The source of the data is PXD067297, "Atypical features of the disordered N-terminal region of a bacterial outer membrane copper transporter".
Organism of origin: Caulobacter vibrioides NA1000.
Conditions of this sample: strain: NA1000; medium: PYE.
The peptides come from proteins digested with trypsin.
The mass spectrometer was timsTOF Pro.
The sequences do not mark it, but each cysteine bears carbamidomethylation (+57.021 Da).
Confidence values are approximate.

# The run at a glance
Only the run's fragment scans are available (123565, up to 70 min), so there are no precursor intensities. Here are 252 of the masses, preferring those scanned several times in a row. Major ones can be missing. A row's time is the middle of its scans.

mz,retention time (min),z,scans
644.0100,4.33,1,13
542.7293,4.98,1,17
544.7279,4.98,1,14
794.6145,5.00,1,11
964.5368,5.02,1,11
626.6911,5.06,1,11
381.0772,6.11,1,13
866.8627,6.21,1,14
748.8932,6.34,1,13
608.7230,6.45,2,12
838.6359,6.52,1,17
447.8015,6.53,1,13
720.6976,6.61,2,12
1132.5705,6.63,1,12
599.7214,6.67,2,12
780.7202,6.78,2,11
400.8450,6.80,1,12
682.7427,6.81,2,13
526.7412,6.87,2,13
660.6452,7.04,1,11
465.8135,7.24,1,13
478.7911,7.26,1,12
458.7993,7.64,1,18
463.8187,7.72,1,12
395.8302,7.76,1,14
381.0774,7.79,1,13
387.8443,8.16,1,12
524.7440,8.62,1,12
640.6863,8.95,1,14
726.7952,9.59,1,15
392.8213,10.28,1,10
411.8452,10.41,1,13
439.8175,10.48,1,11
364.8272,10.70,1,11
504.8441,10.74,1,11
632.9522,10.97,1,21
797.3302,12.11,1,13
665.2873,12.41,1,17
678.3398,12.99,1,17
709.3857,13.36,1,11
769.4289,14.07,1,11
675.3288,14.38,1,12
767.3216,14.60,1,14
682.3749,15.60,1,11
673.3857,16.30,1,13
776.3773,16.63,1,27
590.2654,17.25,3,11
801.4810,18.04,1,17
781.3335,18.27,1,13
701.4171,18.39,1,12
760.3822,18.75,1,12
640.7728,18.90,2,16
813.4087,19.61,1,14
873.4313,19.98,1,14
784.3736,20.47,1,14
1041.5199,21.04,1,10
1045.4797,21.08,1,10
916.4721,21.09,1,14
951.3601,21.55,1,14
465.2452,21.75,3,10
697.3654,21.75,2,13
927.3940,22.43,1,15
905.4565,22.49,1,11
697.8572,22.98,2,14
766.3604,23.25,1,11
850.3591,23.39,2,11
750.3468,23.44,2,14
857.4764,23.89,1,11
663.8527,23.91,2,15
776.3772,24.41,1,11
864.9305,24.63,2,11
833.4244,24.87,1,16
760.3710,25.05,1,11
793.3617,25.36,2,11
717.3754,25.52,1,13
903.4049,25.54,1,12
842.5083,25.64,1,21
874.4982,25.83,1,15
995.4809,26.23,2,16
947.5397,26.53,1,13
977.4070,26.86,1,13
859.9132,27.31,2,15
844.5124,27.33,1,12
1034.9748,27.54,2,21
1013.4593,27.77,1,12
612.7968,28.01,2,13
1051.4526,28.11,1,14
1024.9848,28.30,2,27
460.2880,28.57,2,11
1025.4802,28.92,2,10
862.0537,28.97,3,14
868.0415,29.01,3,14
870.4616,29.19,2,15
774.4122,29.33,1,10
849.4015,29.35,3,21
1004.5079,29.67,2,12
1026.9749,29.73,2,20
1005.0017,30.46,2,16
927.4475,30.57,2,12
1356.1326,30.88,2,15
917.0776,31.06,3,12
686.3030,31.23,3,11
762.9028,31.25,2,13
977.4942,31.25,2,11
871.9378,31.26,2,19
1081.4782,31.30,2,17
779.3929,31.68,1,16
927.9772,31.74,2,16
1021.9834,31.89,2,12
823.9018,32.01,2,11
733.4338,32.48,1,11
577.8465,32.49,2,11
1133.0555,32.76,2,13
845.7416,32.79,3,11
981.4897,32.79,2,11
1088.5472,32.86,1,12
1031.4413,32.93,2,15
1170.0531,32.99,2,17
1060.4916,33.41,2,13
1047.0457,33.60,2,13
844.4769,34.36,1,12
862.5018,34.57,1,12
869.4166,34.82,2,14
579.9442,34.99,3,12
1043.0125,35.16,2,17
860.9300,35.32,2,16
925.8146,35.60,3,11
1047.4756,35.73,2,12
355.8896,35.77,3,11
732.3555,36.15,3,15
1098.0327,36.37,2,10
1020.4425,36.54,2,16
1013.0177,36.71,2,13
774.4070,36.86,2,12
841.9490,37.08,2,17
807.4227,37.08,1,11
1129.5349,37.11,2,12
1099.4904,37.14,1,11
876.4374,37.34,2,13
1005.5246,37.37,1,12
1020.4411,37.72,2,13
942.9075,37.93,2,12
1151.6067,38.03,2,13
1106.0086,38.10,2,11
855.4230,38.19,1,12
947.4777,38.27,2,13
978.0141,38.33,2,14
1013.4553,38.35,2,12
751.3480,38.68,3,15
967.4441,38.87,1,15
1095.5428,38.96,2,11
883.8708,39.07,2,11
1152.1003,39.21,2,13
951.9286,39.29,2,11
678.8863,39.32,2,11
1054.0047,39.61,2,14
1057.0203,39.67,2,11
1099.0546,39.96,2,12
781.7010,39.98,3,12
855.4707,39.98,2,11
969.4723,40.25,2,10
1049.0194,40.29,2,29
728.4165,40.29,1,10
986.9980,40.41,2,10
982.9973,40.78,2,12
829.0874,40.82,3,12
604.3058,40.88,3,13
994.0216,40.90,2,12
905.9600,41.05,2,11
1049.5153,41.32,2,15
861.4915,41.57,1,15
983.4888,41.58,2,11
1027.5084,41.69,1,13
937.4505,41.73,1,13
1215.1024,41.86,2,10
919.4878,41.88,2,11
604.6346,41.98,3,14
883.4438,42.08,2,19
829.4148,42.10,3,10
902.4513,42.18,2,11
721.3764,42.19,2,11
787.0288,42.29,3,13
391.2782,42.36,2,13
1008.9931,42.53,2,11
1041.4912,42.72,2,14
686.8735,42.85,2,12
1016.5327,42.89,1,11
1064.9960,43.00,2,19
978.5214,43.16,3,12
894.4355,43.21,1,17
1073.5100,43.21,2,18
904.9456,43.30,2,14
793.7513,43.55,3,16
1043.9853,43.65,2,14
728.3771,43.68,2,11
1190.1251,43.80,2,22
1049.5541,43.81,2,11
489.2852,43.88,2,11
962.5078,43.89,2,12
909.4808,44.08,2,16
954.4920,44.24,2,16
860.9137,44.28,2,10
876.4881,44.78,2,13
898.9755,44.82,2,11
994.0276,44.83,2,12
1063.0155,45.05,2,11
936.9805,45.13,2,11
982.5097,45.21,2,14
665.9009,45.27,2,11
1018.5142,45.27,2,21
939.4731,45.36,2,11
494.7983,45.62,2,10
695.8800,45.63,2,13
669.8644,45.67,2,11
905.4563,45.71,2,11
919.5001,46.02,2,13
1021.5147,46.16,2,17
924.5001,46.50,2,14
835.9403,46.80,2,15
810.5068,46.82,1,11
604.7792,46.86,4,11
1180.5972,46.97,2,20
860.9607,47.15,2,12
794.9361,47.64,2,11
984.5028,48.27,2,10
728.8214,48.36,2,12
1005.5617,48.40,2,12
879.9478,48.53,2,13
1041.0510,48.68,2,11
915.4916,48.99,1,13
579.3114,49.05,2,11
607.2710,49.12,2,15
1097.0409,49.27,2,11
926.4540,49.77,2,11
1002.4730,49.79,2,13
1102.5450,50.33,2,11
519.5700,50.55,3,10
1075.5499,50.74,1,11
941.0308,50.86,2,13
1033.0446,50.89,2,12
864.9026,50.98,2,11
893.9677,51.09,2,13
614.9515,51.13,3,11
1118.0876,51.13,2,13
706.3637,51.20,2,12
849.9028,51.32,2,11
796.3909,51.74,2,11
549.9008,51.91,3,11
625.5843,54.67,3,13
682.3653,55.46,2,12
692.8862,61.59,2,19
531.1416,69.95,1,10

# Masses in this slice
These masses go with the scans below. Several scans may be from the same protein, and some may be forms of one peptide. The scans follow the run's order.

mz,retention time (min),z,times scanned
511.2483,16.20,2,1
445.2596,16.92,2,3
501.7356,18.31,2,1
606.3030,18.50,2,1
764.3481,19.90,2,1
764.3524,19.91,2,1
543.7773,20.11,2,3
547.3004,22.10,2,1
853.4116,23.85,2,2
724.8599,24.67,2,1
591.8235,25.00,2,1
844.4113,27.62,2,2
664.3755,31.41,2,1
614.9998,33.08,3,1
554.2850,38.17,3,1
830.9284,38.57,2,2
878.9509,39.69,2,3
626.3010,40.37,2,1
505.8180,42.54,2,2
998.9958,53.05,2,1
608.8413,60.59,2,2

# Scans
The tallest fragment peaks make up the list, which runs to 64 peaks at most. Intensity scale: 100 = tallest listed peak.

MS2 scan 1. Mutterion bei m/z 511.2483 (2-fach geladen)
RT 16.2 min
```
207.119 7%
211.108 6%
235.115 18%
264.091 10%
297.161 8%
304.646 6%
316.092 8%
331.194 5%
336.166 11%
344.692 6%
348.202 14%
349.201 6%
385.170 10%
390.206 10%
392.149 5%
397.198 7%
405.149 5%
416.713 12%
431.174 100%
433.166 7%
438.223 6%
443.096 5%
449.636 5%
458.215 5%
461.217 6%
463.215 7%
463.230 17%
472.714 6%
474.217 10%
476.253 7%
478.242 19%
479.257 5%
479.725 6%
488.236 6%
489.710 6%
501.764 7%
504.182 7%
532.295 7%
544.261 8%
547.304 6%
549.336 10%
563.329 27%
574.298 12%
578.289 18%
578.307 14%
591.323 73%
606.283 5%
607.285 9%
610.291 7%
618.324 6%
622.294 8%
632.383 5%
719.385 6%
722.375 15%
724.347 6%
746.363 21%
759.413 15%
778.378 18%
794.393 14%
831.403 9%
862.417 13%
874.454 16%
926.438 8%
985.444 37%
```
What it could be:
- KDPHIPADE | 0.99
Source protein: Carboxymethylenebutenolidase (CCNA_00511, A0A0H3C611)
Annotation: 431.174 is y4; 591.323 is b5; 563.329 is a5; 478.242 is b4; 778.378 is y7; 463.230 is internal DPHI; 874.454 is b8; 759.413 is b7; 348.202 is internal PHI; 574.298 is b5-17; 544.261 is y5; 461.217 is b4-17; 344.692 is b6^2

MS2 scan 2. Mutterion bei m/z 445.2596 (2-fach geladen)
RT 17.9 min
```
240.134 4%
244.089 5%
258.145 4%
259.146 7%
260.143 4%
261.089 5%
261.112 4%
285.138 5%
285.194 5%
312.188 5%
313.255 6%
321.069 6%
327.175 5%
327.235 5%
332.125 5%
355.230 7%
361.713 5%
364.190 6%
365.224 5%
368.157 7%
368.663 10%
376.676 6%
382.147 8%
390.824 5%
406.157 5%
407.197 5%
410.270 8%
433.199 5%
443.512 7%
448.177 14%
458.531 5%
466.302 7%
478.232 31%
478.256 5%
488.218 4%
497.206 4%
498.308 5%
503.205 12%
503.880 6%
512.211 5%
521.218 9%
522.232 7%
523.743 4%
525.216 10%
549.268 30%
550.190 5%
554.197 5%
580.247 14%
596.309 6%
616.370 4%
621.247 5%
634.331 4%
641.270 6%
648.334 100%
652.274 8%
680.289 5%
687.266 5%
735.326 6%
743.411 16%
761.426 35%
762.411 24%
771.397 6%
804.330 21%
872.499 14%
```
What it could be:
- KLVAAMEK | 0.99
Source protein: 5-aminolevulinate synthase (CCNA_01417, A0A0H3C6H4)
Annotation: 648.334 is y6; 761.426 is y7; 478.232 is y4; 549.268 is y5; 743.411 is b7; 466.302 is b5-17; 313.255 is a3; 407.197 is y3; 332.125 is internal AME; 258.145 is y2-18

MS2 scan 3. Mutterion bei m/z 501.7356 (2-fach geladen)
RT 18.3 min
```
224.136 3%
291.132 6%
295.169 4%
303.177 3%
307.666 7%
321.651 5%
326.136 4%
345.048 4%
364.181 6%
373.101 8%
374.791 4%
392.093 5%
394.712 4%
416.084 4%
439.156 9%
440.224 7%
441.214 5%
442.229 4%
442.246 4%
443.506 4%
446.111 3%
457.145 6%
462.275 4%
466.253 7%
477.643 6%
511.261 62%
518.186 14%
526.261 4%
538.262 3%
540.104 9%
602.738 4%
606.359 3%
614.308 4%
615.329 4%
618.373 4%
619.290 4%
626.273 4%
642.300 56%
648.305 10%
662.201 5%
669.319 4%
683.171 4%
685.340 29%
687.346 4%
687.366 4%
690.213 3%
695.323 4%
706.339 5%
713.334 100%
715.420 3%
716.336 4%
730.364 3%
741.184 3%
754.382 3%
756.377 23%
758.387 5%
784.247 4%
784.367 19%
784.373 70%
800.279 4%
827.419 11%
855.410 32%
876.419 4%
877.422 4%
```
What it could be:
- RAPDAMAAAE | 0.98
Source protein: DNA polymerase III subunit gamma/tau (dnaX, A0A0H3C6E2)
Annotation: 713.334 is b7; 784.373 is b8; 511.261 is b5; 642.300 is b6; 855.410 is b9; 685.340 is a7; 756.377 is a8; 827.419 is a9; 440.224 is b4; 321.651 is b6^2; 614.308 is a6; 695.323 is b7-18

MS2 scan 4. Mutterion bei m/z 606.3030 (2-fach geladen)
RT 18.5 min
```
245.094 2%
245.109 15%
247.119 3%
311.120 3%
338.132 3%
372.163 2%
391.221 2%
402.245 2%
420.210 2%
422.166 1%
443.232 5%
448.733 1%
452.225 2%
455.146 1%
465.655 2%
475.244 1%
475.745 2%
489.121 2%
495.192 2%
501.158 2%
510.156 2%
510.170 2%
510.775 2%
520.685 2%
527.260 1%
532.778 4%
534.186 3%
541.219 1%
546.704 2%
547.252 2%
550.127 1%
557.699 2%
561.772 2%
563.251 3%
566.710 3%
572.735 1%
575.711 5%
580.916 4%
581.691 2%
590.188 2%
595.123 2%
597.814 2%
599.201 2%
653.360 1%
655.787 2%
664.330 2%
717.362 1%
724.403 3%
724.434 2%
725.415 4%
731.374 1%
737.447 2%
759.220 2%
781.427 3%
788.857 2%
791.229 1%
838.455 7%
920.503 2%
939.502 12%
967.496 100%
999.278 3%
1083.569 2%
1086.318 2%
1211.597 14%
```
What it could be:
- AGGTRPLAGGEPE | 0.99
Source protein: Acyl-CoA thioesterase II (CCNA_02557, A0A0H3CCF3)
Annotation: 967.496 is b11; 245.109 is y2; 1211.597 is parent; 838.455 is b10; 443.232 is b5; 532.778 is b12^2; 724.403 is b8; 781.427 is b9; 391.221 is b9^2; 561.772 is y12-18^2; 475.745 is b11-17^2; 653.360 is b7; 475.244 is b11-18^2; 541.219 is y6-18

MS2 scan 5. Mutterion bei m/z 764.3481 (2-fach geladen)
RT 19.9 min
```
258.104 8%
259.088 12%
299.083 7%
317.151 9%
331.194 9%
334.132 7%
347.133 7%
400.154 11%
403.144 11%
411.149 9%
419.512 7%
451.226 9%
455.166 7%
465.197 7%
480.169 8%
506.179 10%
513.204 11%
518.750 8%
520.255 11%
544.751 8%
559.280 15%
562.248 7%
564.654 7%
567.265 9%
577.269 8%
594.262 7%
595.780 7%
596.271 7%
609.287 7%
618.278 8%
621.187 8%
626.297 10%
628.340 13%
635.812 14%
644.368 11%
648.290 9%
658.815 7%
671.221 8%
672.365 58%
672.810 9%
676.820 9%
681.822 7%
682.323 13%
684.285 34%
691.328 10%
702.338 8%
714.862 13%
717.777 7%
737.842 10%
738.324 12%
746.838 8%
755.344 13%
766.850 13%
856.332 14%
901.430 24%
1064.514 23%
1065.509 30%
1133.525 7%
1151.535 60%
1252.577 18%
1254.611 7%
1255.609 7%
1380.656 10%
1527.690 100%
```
What it could be:
- TRAETIGDGYSTQE | 0.99
Source protein: Acyl-CoA thioesterase II (CCNA_02557, A0A0H3CCF3)
Annotation: 1527.690 is parent; 1151.535 is b11; 672.365 is b6; 684.285 is y6; 901.430 is b9; 1064.514 is b10; 1252.577 is b12; 559.280 is b5; 856.332 is y8; 755.344 is parent-18^2; 682.323 is b13-17^2; 259.088 is y2-17; 1380.656 is b13; 567.265 is b11-18^2; 451.226 is b9^2; 618.278 is b12-17^2; 258.104 is y2-18; 1133.525 is b11-18; 681.822 is b13-18^2

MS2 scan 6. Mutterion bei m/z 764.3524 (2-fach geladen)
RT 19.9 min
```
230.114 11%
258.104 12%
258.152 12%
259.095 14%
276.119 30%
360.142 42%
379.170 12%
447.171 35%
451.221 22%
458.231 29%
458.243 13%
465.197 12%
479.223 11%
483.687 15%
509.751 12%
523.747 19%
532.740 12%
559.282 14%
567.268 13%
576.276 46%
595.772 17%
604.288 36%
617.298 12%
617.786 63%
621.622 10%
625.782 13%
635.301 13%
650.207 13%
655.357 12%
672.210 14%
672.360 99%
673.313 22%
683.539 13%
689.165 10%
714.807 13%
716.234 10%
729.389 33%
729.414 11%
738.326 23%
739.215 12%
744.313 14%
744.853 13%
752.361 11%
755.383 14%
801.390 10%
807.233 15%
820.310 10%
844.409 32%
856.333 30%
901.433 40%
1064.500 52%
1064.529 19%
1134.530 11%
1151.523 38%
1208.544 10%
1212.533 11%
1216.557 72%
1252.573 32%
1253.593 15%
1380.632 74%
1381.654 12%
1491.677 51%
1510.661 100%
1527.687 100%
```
Same precursor as scan 5 and at about the same time. The peaks in common include that scan's b6, b9, b9^2, b10, b11, b12, b13 and y8.
What it could be:
- TRAETIGDGYSTQE | 0.99
Source protein: Acyl-CoA thioesterase II (CCNA_02557, A0A0H3CCF3)
Annotation: 1527.687 is parent; 672.360 is b6; 1380.632 is b13; 617.786 is b12-18^2; 1064.500 is b10; 576.276 is b11^2; 360.142 is y3-17; 901.433 is b9; 1151.523 is b11; 447.171 is y4-17; 729.389 is b7; 844.409 is b8; 1252.573 is b12; 856.333 is y8; 276.119 is y2; 458.231 is b4; 451.221 is b9^2; 523.747 is b10-18^2; 259.095 is y2-17; 559.282 is b5; 567.268 is b11-18^2; 258.152 is b2; 258.104 is y2-18; 230.114 is internal TQ

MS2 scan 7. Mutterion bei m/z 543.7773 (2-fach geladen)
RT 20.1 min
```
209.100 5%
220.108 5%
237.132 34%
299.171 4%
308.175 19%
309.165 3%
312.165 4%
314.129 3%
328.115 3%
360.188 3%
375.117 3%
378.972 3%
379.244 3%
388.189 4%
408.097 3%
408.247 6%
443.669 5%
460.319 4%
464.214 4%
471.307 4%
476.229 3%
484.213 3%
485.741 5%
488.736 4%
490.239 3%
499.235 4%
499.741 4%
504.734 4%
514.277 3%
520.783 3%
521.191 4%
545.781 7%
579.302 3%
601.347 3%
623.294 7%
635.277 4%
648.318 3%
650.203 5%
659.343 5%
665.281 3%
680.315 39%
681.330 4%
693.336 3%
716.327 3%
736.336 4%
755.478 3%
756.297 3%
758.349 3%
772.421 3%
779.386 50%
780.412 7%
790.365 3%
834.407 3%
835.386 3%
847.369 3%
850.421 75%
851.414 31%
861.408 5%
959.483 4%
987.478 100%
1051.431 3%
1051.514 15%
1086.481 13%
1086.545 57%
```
What it could be:
- VHAVGMYGPR | 0.99
Source protein: 5-aminolevulinate synthase (CCNA_01417, A0A0H3C6H4)
Annotation: 987.478 is y9; 850.421 is y8; 1086.545 is parent; 779.386 is y7; 680.315 is y6; 237.132 is b2; 623.294 is y5; 312.165 is y3-17

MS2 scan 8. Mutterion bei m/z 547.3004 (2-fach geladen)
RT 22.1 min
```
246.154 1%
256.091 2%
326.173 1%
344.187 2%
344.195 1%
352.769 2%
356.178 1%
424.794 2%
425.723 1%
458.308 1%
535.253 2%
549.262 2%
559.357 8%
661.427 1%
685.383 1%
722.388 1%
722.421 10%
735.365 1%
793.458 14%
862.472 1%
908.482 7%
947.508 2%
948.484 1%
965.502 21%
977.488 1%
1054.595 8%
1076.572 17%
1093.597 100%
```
What it could be:
- KGDAYTVLAR | 0.99
Source protein: DNA polymerase III subunit gamma/tau (dnaX, A0A0H3C6E2)
Annotation: 1093.597 is parent; 965.502 is y9; 793.458 is y7; 722.421 is y6; 559.357 is y5; 908.482 is y8; 535.253 is b5; 947.508 is y9-18; 458.308 is y4; 735.365 is b7; 948.484 is y9-17; 246.154 is y2

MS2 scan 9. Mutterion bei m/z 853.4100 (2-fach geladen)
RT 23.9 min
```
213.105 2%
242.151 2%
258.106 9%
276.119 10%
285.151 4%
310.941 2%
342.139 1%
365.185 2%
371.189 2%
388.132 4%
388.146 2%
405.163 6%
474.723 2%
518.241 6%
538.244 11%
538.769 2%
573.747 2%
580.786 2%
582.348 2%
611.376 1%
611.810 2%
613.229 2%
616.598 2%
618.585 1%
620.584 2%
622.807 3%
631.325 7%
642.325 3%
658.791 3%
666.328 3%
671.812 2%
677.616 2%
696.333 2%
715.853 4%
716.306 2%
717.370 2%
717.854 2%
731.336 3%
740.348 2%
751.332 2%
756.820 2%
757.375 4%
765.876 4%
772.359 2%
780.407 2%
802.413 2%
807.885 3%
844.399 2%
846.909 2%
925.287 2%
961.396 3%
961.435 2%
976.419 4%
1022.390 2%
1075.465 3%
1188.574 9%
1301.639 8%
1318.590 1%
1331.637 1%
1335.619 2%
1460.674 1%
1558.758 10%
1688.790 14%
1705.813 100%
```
What it could be:
- NISGTNHDHVLLEQE | 0.99
Source protein: 5-aminolevulinate synthase (CCNA_01417, A0A0H3C6H4)
Annotation: 1705.813 is parent; 538.244 is b10^2; 276.119 is y2; 1558.758 is b14; 1188.574 is b11; 258.106 is y2-18; 1301.639 is b12; 631.325 is y5; 518.241 is y4; 405.163 is y3; 388.132 is y3-17; 976.419 is b9; 715.853 is b13^2; 642.325 is b12-18^2; 731.336 is y13-17^2; 844.399 is parent-18^2; 696.333 is y12^2; 371.189 is internal LEQ; 1460.674 is y13-18

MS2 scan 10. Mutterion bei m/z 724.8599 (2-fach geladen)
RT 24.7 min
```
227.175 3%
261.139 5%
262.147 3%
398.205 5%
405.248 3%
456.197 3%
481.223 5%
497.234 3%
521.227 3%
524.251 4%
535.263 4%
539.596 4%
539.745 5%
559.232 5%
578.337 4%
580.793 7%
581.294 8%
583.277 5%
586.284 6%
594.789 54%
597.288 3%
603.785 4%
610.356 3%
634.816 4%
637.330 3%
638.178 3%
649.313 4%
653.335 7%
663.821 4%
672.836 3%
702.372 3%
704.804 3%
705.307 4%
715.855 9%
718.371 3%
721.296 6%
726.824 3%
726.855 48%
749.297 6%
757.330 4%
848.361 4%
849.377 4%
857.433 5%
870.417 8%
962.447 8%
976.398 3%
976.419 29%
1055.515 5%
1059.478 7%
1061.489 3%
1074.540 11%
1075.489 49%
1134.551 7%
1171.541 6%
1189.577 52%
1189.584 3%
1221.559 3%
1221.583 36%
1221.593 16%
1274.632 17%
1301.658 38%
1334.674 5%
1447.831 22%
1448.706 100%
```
What it could be:
- NISGTNHDHVLLE | 0.99
Source protein: 5-aminolevulinate synthase (CCNA_01417, A0A0H3C6H4)
Annotation: 1448.706 is parent; 594.789 is b11^2; 1075.489 is b10; 1301.658 is b12; 1221.583 is y11; 976.419 is b9; 715.855 is parent-18^2; 1134.551 is y10; 1171.541 is b11-17; 1334.674 is y12; 610.356 is y5

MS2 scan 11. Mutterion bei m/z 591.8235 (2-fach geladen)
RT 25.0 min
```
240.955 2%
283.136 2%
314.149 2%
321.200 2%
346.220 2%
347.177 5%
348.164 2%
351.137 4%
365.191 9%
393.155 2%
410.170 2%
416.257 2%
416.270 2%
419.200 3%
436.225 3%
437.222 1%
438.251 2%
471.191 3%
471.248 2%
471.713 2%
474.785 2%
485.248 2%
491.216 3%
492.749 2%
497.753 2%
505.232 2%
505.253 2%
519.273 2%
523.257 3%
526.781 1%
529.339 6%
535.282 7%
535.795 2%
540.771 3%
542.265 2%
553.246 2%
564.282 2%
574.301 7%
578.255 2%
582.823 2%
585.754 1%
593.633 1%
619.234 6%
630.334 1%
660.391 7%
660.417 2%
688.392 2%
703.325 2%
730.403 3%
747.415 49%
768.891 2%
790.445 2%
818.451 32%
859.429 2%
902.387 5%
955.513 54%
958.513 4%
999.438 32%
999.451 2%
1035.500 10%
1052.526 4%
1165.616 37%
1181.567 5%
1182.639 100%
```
What it could be:
- LNHASMIAGIR | 0.99
Source protein: 5-aminolevulinate synthase (CCNA_01417, A0A0H3C6H4)
Annotation: 1182.639 is parent; 955.513 is y9; 747.415 is y7; 818.451 is y8; 365.191 is b3; 535.282 is y10^2; 660.391 is y6; 529.339 is y5; 347.177 is b3-18; 1052.526 is y10-17; 523.257 is b5; 436.225 is b4; 419.200 is b4-17; 730.403 is y7-17; 348.164 is b3-17; 582.823 is parent-18^2; 416.257 is y4; 505.253 is b5-18

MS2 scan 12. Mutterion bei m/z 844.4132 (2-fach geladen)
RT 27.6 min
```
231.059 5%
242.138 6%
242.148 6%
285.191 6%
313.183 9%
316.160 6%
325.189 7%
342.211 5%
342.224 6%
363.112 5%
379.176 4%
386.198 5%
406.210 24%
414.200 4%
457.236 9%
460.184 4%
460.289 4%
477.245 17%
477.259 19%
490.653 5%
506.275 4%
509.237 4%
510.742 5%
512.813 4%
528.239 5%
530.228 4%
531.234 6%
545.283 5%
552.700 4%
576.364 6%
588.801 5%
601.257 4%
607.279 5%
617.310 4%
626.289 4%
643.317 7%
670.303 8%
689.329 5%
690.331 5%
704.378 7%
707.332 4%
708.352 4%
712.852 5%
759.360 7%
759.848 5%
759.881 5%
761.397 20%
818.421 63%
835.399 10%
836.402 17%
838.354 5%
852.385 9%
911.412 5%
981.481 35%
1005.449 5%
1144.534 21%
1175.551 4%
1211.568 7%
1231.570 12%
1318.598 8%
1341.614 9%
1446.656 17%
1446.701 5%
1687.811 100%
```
What it could be:
- GIAAGSSYYGGQVAGMAK | 0.99
Source protein: Carboxymethylenebutenolidase (CCNA_00511, A0A0H3C611)
Annotation: 1687.811 is parent; 818.421 is y9; 981.481 is y10; 406.210 is y4; 1144.534 is y11; 761.397 is y8; 1446.656 is y15; 477.245 is y5; 1231.570 is y12; 835.399 is parent-18^2; 457.236 is b6; 313.183 is b4; 852.385 is b9-18; 1318.598 is y13; 704.378 is y7; 1211.568 is b13; 759.360 is y16^2; 242.148 is b3; 285.191 is a4; 607.279 is y12-18^2; 689.329 is b8-18; 707.332 is b8

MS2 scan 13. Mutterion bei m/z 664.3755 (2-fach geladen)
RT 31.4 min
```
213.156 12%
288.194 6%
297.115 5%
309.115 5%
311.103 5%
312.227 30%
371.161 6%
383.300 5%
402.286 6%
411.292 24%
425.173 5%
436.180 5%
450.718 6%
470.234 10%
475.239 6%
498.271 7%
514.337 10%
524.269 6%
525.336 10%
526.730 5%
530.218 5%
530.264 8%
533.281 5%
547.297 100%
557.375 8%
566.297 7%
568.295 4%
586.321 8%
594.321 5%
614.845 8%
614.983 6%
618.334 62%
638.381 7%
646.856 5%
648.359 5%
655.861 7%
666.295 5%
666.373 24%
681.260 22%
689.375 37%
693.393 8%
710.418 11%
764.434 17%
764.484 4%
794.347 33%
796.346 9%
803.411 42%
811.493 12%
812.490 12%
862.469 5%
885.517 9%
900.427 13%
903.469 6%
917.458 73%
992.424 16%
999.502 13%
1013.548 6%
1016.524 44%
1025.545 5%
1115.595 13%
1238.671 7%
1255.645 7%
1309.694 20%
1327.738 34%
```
What it could be:
- VLVVNNAAPFQR | 0.99
Source protein: Glycosyltransferase (CCNA_01066, A0A0H3C6E6)
Annotation: 547.297 is y4; 917.458 is y8; 618.334 is y5; 1016.524 is y9; 803.411 is y7; 689.375 is y6; 1327.738 is parent; 312.227 is b3; 411.292 is b4; 764.434 is b8-17; 900.427 is y8-17; 1115.595 is y10; 999.502 is y9-17; 213.156 is b2; 710.418 is b7; 525.336 is b5; 693.393 is b7-17; 530.264 is y4-17; 614.845 is y11^2; 655.861 is parent-17^2; 450.718 is y8-17^2; 383.300 is a4

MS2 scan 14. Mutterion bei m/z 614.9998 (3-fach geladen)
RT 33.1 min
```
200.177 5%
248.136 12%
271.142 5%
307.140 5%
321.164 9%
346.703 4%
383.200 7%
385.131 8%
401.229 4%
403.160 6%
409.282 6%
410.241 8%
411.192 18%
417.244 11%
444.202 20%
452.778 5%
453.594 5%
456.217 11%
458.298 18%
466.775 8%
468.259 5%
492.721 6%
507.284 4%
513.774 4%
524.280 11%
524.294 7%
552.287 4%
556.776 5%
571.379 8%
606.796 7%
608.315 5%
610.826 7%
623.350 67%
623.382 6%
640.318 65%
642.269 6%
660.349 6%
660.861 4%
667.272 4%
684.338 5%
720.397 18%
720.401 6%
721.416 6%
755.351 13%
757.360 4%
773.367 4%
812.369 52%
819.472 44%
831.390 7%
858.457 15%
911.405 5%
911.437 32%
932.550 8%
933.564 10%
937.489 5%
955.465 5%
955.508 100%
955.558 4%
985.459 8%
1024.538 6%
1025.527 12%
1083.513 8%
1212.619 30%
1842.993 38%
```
What it could be:
- SVSHIVPVLVGDPVHCK | 0.99
Source protein: 5-aminolevulinate synthase (CCNA_01417, A0A0H3C6H4)
Annotation: 623.350 is b6; 640.318 is y5; 812.369 is y7; 819.472 is b8; 1842.993 is parent; 911.437 is y8; 444.202 is y3; 411.192 is b4; 755.351 is y6; 456.217 is y8^2; 524.280 is b5; 410.241 is b8^2; 466.775 is b9^2; 932.550 is b9; 610.826 is y11^2; 383.200 is a4; 1024.538 is y9; 660.349 is y12^2; 409.282 is internal IVPV; 720.401 is b7; 307.140 is y2; 401.229 is b8-18^2

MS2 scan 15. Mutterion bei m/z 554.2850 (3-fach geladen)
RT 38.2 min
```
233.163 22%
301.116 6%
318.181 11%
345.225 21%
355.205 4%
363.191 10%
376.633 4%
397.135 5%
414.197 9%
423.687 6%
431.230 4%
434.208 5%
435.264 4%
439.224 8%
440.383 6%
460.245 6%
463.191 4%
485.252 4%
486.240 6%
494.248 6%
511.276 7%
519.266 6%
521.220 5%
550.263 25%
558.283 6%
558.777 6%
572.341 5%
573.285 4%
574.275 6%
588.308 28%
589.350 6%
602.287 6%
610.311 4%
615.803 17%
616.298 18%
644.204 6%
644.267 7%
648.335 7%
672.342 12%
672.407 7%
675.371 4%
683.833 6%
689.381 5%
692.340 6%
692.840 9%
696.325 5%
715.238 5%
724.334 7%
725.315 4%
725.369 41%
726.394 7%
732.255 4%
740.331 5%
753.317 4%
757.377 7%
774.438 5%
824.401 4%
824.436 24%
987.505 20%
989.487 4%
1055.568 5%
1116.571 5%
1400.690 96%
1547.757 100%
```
What it could be:
- IFGLDQYVHQDVAR | 0.99
Source protein: Carboxymethylenebutenolidase (CCNA_00511, A0A0H3C611)
Annotation: 1547.757 is y13; 1400.690 is y12; 725.369 is y6; 588.308 is y5; 824.436 is y7; 233.163 is a2; 345.225 is y3; 987.505 is y8; 615.803 is y10^2; 672.342 is y11^2; 318.181 is b3; 363.191 is y6^2; 692.840 is y12-17^2+i; 414.197 is internal GLDQ; 558.283 is y9^2; 494.248 is y8^2; 692.340 is y12-17^2; 485.252 is y8-18^2

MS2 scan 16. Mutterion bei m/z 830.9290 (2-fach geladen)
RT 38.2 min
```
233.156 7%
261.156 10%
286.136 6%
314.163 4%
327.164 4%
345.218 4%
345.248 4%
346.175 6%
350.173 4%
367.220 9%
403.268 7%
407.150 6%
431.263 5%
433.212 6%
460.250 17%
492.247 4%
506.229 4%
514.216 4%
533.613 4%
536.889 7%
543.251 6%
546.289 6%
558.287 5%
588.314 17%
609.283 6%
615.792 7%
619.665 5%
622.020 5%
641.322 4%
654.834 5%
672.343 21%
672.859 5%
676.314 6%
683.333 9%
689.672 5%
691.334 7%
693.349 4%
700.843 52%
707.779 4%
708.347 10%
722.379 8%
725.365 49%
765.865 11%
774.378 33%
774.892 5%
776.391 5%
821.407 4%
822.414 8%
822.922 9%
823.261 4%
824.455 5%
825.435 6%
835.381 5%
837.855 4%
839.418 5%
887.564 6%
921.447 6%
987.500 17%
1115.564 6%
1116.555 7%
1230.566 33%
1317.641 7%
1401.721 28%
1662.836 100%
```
Same neutral mass as scan 15, at another charge and at about the same time. Shared peaks include that scan's y3, y5, y6, y8, y9^2, y10^2 and y11^2.
What it could be:
- IFGLDQYVHQDVAR | 0.99
Source protein: Carboxymethylenebutenolidase (CCNA_00511, A0A0H3C611)
Annotation: 700.843 is y12^2; 725.365 is y6; 774.378 is y13^2; 1230.566 is y10; 672.343 is y11^2; 460.250 is y4; 987.500 is y8; 588.314 is y5; 765.865 is y13-17^2; 708.347 is b12^2; 261.156 is b2; 822.922 is parent-17^2+i; 822.414 is parent-17^2; 403.268 is a4; 615.792 is y10^2; 1115.564 is y9; 286.136 is internal GLD; 546.289 is b5; 558.287 is y9^2; 431.263 is b4; 345.218 is y3

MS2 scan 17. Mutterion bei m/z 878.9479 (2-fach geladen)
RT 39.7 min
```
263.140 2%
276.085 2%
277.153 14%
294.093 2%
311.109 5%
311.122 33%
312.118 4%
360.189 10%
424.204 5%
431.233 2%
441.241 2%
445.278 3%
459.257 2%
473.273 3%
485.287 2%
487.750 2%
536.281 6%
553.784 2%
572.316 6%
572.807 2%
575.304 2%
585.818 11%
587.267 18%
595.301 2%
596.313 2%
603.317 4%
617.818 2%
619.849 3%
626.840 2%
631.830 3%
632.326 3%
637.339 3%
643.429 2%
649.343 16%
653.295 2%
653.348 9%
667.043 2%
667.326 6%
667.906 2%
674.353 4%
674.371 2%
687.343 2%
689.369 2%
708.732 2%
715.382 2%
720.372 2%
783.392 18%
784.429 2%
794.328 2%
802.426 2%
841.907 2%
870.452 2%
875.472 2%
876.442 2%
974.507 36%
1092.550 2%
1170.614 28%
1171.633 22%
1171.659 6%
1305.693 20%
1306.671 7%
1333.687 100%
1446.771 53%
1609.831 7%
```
What it could be:
- AAVQAAHPEVPVYIYE | 0.99
Source protein: Carboxymethylenebutenolidase (CCNA_00511, A0A0H3C611)
Annotation: 1333.687 is b13; 1446.771 is b14; 974.507 is b10; 311.122 is y2; 1170.614 is b12; 1305.693 is a13; 783.392 is y6; 587.267 is y4; 649.343 is b7; 277.153 is internal YI; 585.818 is b12^2; 360.189 is internal PVY; 1609.831 is b15; 536.281 is b11^2; 424.204 is y3; 632.326 is b7-17; 473.273 is internal PVYI; 263.140 is internal VY; 459.257 is internal VPVY; 870.452 is parent-17^2; 487.750 is b10^2; 441.241 is b5; 715.382 is b14-17^2

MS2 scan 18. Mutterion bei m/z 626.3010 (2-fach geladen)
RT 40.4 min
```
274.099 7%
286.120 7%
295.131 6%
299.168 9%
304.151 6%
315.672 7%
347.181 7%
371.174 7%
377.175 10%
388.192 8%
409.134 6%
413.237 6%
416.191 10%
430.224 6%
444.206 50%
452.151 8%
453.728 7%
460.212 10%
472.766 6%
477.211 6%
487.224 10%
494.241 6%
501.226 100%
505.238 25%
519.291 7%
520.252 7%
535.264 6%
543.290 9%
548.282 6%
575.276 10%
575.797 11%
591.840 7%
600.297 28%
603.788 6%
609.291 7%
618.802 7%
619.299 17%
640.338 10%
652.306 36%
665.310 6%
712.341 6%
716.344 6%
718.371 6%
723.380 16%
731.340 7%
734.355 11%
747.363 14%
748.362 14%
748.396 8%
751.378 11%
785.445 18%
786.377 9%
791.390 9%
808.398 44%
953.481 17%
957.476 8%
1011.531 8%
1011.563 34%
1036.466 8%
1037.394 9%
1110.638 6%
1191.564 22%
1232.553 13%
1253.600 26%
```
What it could be:
- SAQFAFVGPAAGE | 0.80
- other | 0.20
Source protein: Acyl-CoA thioesterase II (CCNA_02557, A0A0H3CCF3), if the peptide is right
Annotation: 501.226 is y6; 444.206 is y5; 808.398 is b8; 652.306 is b6; 600.297 is y7; 505.238 is b5; 723.380 is a7; 747.363 is y8; 751.378 is b7; 734.355 is b7-17; 487.224 is b5-18; 416.191 is b4-18; 494.241 is internal QFAF

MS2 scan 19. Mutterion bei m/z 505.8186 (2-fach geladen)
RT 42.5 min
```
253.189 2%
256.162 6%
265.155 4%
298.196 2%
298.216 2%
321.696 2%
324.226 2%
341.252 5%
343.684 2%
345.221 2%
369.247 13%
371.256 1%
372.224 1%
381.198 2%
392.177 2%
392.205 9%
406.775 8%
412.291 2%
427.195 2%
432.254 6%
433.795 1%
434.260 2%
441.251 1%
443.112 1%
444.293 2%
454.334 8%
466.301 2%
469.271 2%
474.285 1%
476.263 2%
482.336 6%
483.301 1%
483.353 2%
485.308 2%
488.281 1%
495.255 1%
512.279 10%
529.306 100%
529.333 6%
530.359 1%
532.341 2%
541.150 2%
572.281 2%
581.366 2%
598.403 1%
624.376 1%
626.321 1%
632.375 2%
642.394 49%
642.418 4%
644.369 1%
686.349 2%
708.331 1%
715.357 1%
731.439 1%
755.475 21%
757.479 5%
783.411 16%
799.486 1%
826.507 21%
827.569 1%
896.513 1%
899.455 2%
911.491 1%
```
What it could be:
- ALALLPGSLR | 0.99
Source protein: Glycosyltransferase (CCNA_01066, A0A0H3C6E6)
Annotation: 529.306 is y5; 642.394 is y6; 755.475 is y7; 826.507 is y8; 369.247 is b4; 512.279 is y5-17; 454.334 is a5; 256.162 is b3; 482.336 is b5; 432.254 is y4; 341.252 is a4; 265.155 is y5^2; 321.696 is y6^2; 324.226 is internal LLP; 624.376 is y6-18

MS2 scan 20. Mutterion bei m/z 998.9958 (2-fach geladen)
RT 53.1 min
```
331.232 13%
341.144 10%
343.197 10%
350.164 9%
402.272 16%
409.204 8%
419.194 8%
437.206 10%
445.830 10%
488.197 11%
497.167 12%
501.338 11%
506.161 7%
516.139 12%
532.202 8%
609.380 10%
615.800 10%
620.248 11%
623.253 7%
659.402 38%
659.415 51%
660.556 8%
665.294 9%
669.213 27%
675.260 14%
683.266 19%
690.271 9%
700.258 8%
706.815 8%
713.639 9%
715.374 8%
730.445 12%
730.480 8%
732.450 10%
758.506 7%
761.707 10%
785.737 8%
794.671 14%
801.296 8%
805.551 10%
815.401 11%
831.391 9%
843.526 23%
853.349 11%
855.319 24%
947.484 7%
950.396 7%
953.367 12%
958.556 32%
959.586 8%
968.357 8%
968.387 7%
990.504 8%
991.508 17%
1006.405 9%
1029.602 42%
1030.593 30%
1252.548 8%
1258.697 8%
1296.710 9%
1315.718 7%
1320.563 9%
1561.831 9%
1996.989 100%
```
What it could be:
- SVYSMDGDIADLAGTVALAK | 0.99
Source protein: 5-aminolevulinate synthase (CCNA_01417, A0A0H3C6H4)
Annotation: 1996.989 is parent; 1029.602 is y11; 659.402 is y7; 958.556 is y10; 855.319 is b8; 843.526 is y9; 683.266 is b6; 402.272 is y4; 331.232 is y3; 497.167 is internal YSMD; 730.445 is y8; 815.401 is y17-18^2; 501.338 is y5; 437.206 is b4; 343.197 is internal LAGT; 350.164 is b3; 1296.710 is y14-18; 1320.563 is b13-18; 409.204 is a4; 990.504 is parent-17^2; 419.194 is b4-18; 715.374 is y15^2; 968.387 is b9; 950.396 is b9-18

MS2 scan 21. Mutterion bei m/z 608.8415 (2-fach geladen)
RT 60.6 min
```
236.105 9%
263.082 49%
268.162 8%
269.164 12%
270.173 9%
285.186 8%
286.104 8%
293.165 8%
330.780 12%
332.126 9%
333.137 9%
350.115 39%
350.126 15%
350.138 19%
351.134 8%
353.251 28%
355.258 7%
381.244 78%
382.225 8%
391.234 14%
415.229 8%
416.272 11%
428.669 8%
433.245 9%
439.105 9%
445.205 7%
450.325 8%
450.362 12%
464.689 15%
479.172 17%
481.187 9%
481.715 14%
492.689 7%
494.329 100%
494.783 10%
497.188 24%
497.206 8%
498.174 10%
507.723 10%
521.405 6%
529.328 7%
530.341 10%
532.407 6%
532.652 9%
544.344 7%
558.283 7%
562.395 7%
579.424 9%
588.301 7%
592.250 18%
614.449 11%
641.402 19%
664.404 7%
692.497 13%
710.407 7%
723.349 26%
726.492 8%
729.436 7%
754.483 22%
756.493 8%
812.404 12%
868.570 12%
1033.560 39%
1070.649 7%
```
What it could be:
- ILPGLIIFSDE | 0.60
- other | 0.40
Source protein: 5-aminolevulinate synthase (CCNA_01417, A0A0H3C6H4), if the peptide is right
Annotation: 494.329 is b5; 381.244 is b4; 263.082 is y2; 350.115 is y3; 353.251 is a4; 723.349 is y6; 497.188 is y4; 592.250 is y5-18; 479.172 is y4-18; 268.162 is internal LPG

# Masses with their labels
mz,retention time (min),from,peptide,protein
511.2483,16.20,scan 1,KDPHIPADE,Carboxymethylenebutenolidase (A0A0H3C611)
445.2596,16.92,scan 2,KLVAAMEK,5-aminolevulinate synthase (A0A0H3C6H4)
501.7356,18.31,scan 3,RAPDAMAAAE,dnaX
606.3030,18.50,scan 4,AGGTRPLAGGEPE,Acyl-CoA thioesterase II (A0A0H3CCF3)
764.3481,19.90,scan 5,TRAETIGDGYSTQE,Acyl-CoA thioesterase II (A0A0H3CCF3)
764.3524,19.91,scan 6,TRAETIGDGYSTQE,Acyl-CoA thioesterase II (A0A0H3CCF3)
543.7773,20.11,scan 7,VHAVGMYGPR,5-aminolevulinate synthase (A0A0H3C6H4)
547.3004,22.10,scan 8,KGDAYTVLAR,dnaX
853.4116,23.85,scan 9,NISGTNHDHVLLEQE,5-aminolevulinate synthase (A0A0H3C6H4)
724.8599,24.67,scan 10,NISGTNHDHVLLE,5-aminolevulinate synthase (A0A0H3C6H4)
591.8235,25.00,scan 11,LNHASMIAGIR,5-aminolevulinate synthase (A0A0H3C6H4)
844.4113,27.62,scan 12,GIAAGSSYYGGQVAGMAK,Carboxymethylenebutenolidase (A0A0H3C611)
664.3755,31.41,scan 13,VLVVNNAAPFQR,Glycosyltransferase (A0A0H3C6E6)
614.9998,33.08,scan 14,SVSHIVPVLVGDPVHCK,5-aminolevulinate synthase (A0A0H3C6H4)
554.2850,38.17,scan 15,IFGLDQYVHQDVAR,Carboxymethylenebutenolidase (A0A0H3C611)
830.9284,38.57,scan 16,IFGLDQYVHQDVAR,Carboxymethylenebutenolidase (A0A0H3C611)
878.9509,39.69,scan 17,AAVQAAHPEVPVYIYE,Carboxymethylenebutenolidase (A0A0H3C611)
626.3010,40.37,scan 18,SAQFAFVGPAAGE (uncertain),"Acyl-CoA thioesterase II (A0A0H3CCF3), if the peptide is right"
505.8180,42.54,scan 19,ALALLPGSLR,Glycosyltransferase (A0A0H3C6E6)
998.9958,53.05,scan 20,SVYSMDGDIADLAGTVALAK,5-aminolevulinate synthase (A0A0H3C6H4)
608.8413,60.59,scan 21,ILPGLIIFSDE (uncertain),"5-aminolevulinate synthase (A0A0H3C6H4), if the peptide is right"

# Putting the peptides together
- Scans 1, 12, 15, 16 and 17: 4 peptides of Carboxymethylenebutenolidase (CCNA_00511, A0A0H3C611). These scans cover residues 37-50, 133-150, 164-172 and 175-190 of its 226 residues.
- Scans 2, 7, 9, 10, 11, 14 and 20: 7 peptides of 5-aminolevulinate synthase (CCNA_01417, A0A0H3C6H4). These scans cover residues 85-99, 140-150, 186-205, 216-225, 326-342 and 386-393 of its 408 residues. Scan 21 may belong here too.
- Scans 3 and 8: 2 peptides of DNA polymerase III subunit gamma/tau (dnaX, A0A0H3C6E2). These scans cover residues 52-61 and 400-409 of its 608 residues.
- Scans 4, 5 and 6: 2 peptides of Acyl-CoA thioesterase II (CCNA_02557, A0A0H3CCF3). These scans cover residues 151-163 and 227-240 of its 262 residues. Scan 18 may belong here too.
- Scans 13 and 19: 2 peptides of Glycosyltransferase (CCNA_01066, A0A0H3C6E6). These scans cover residues 3-14 and 192-201 of its 345 residues.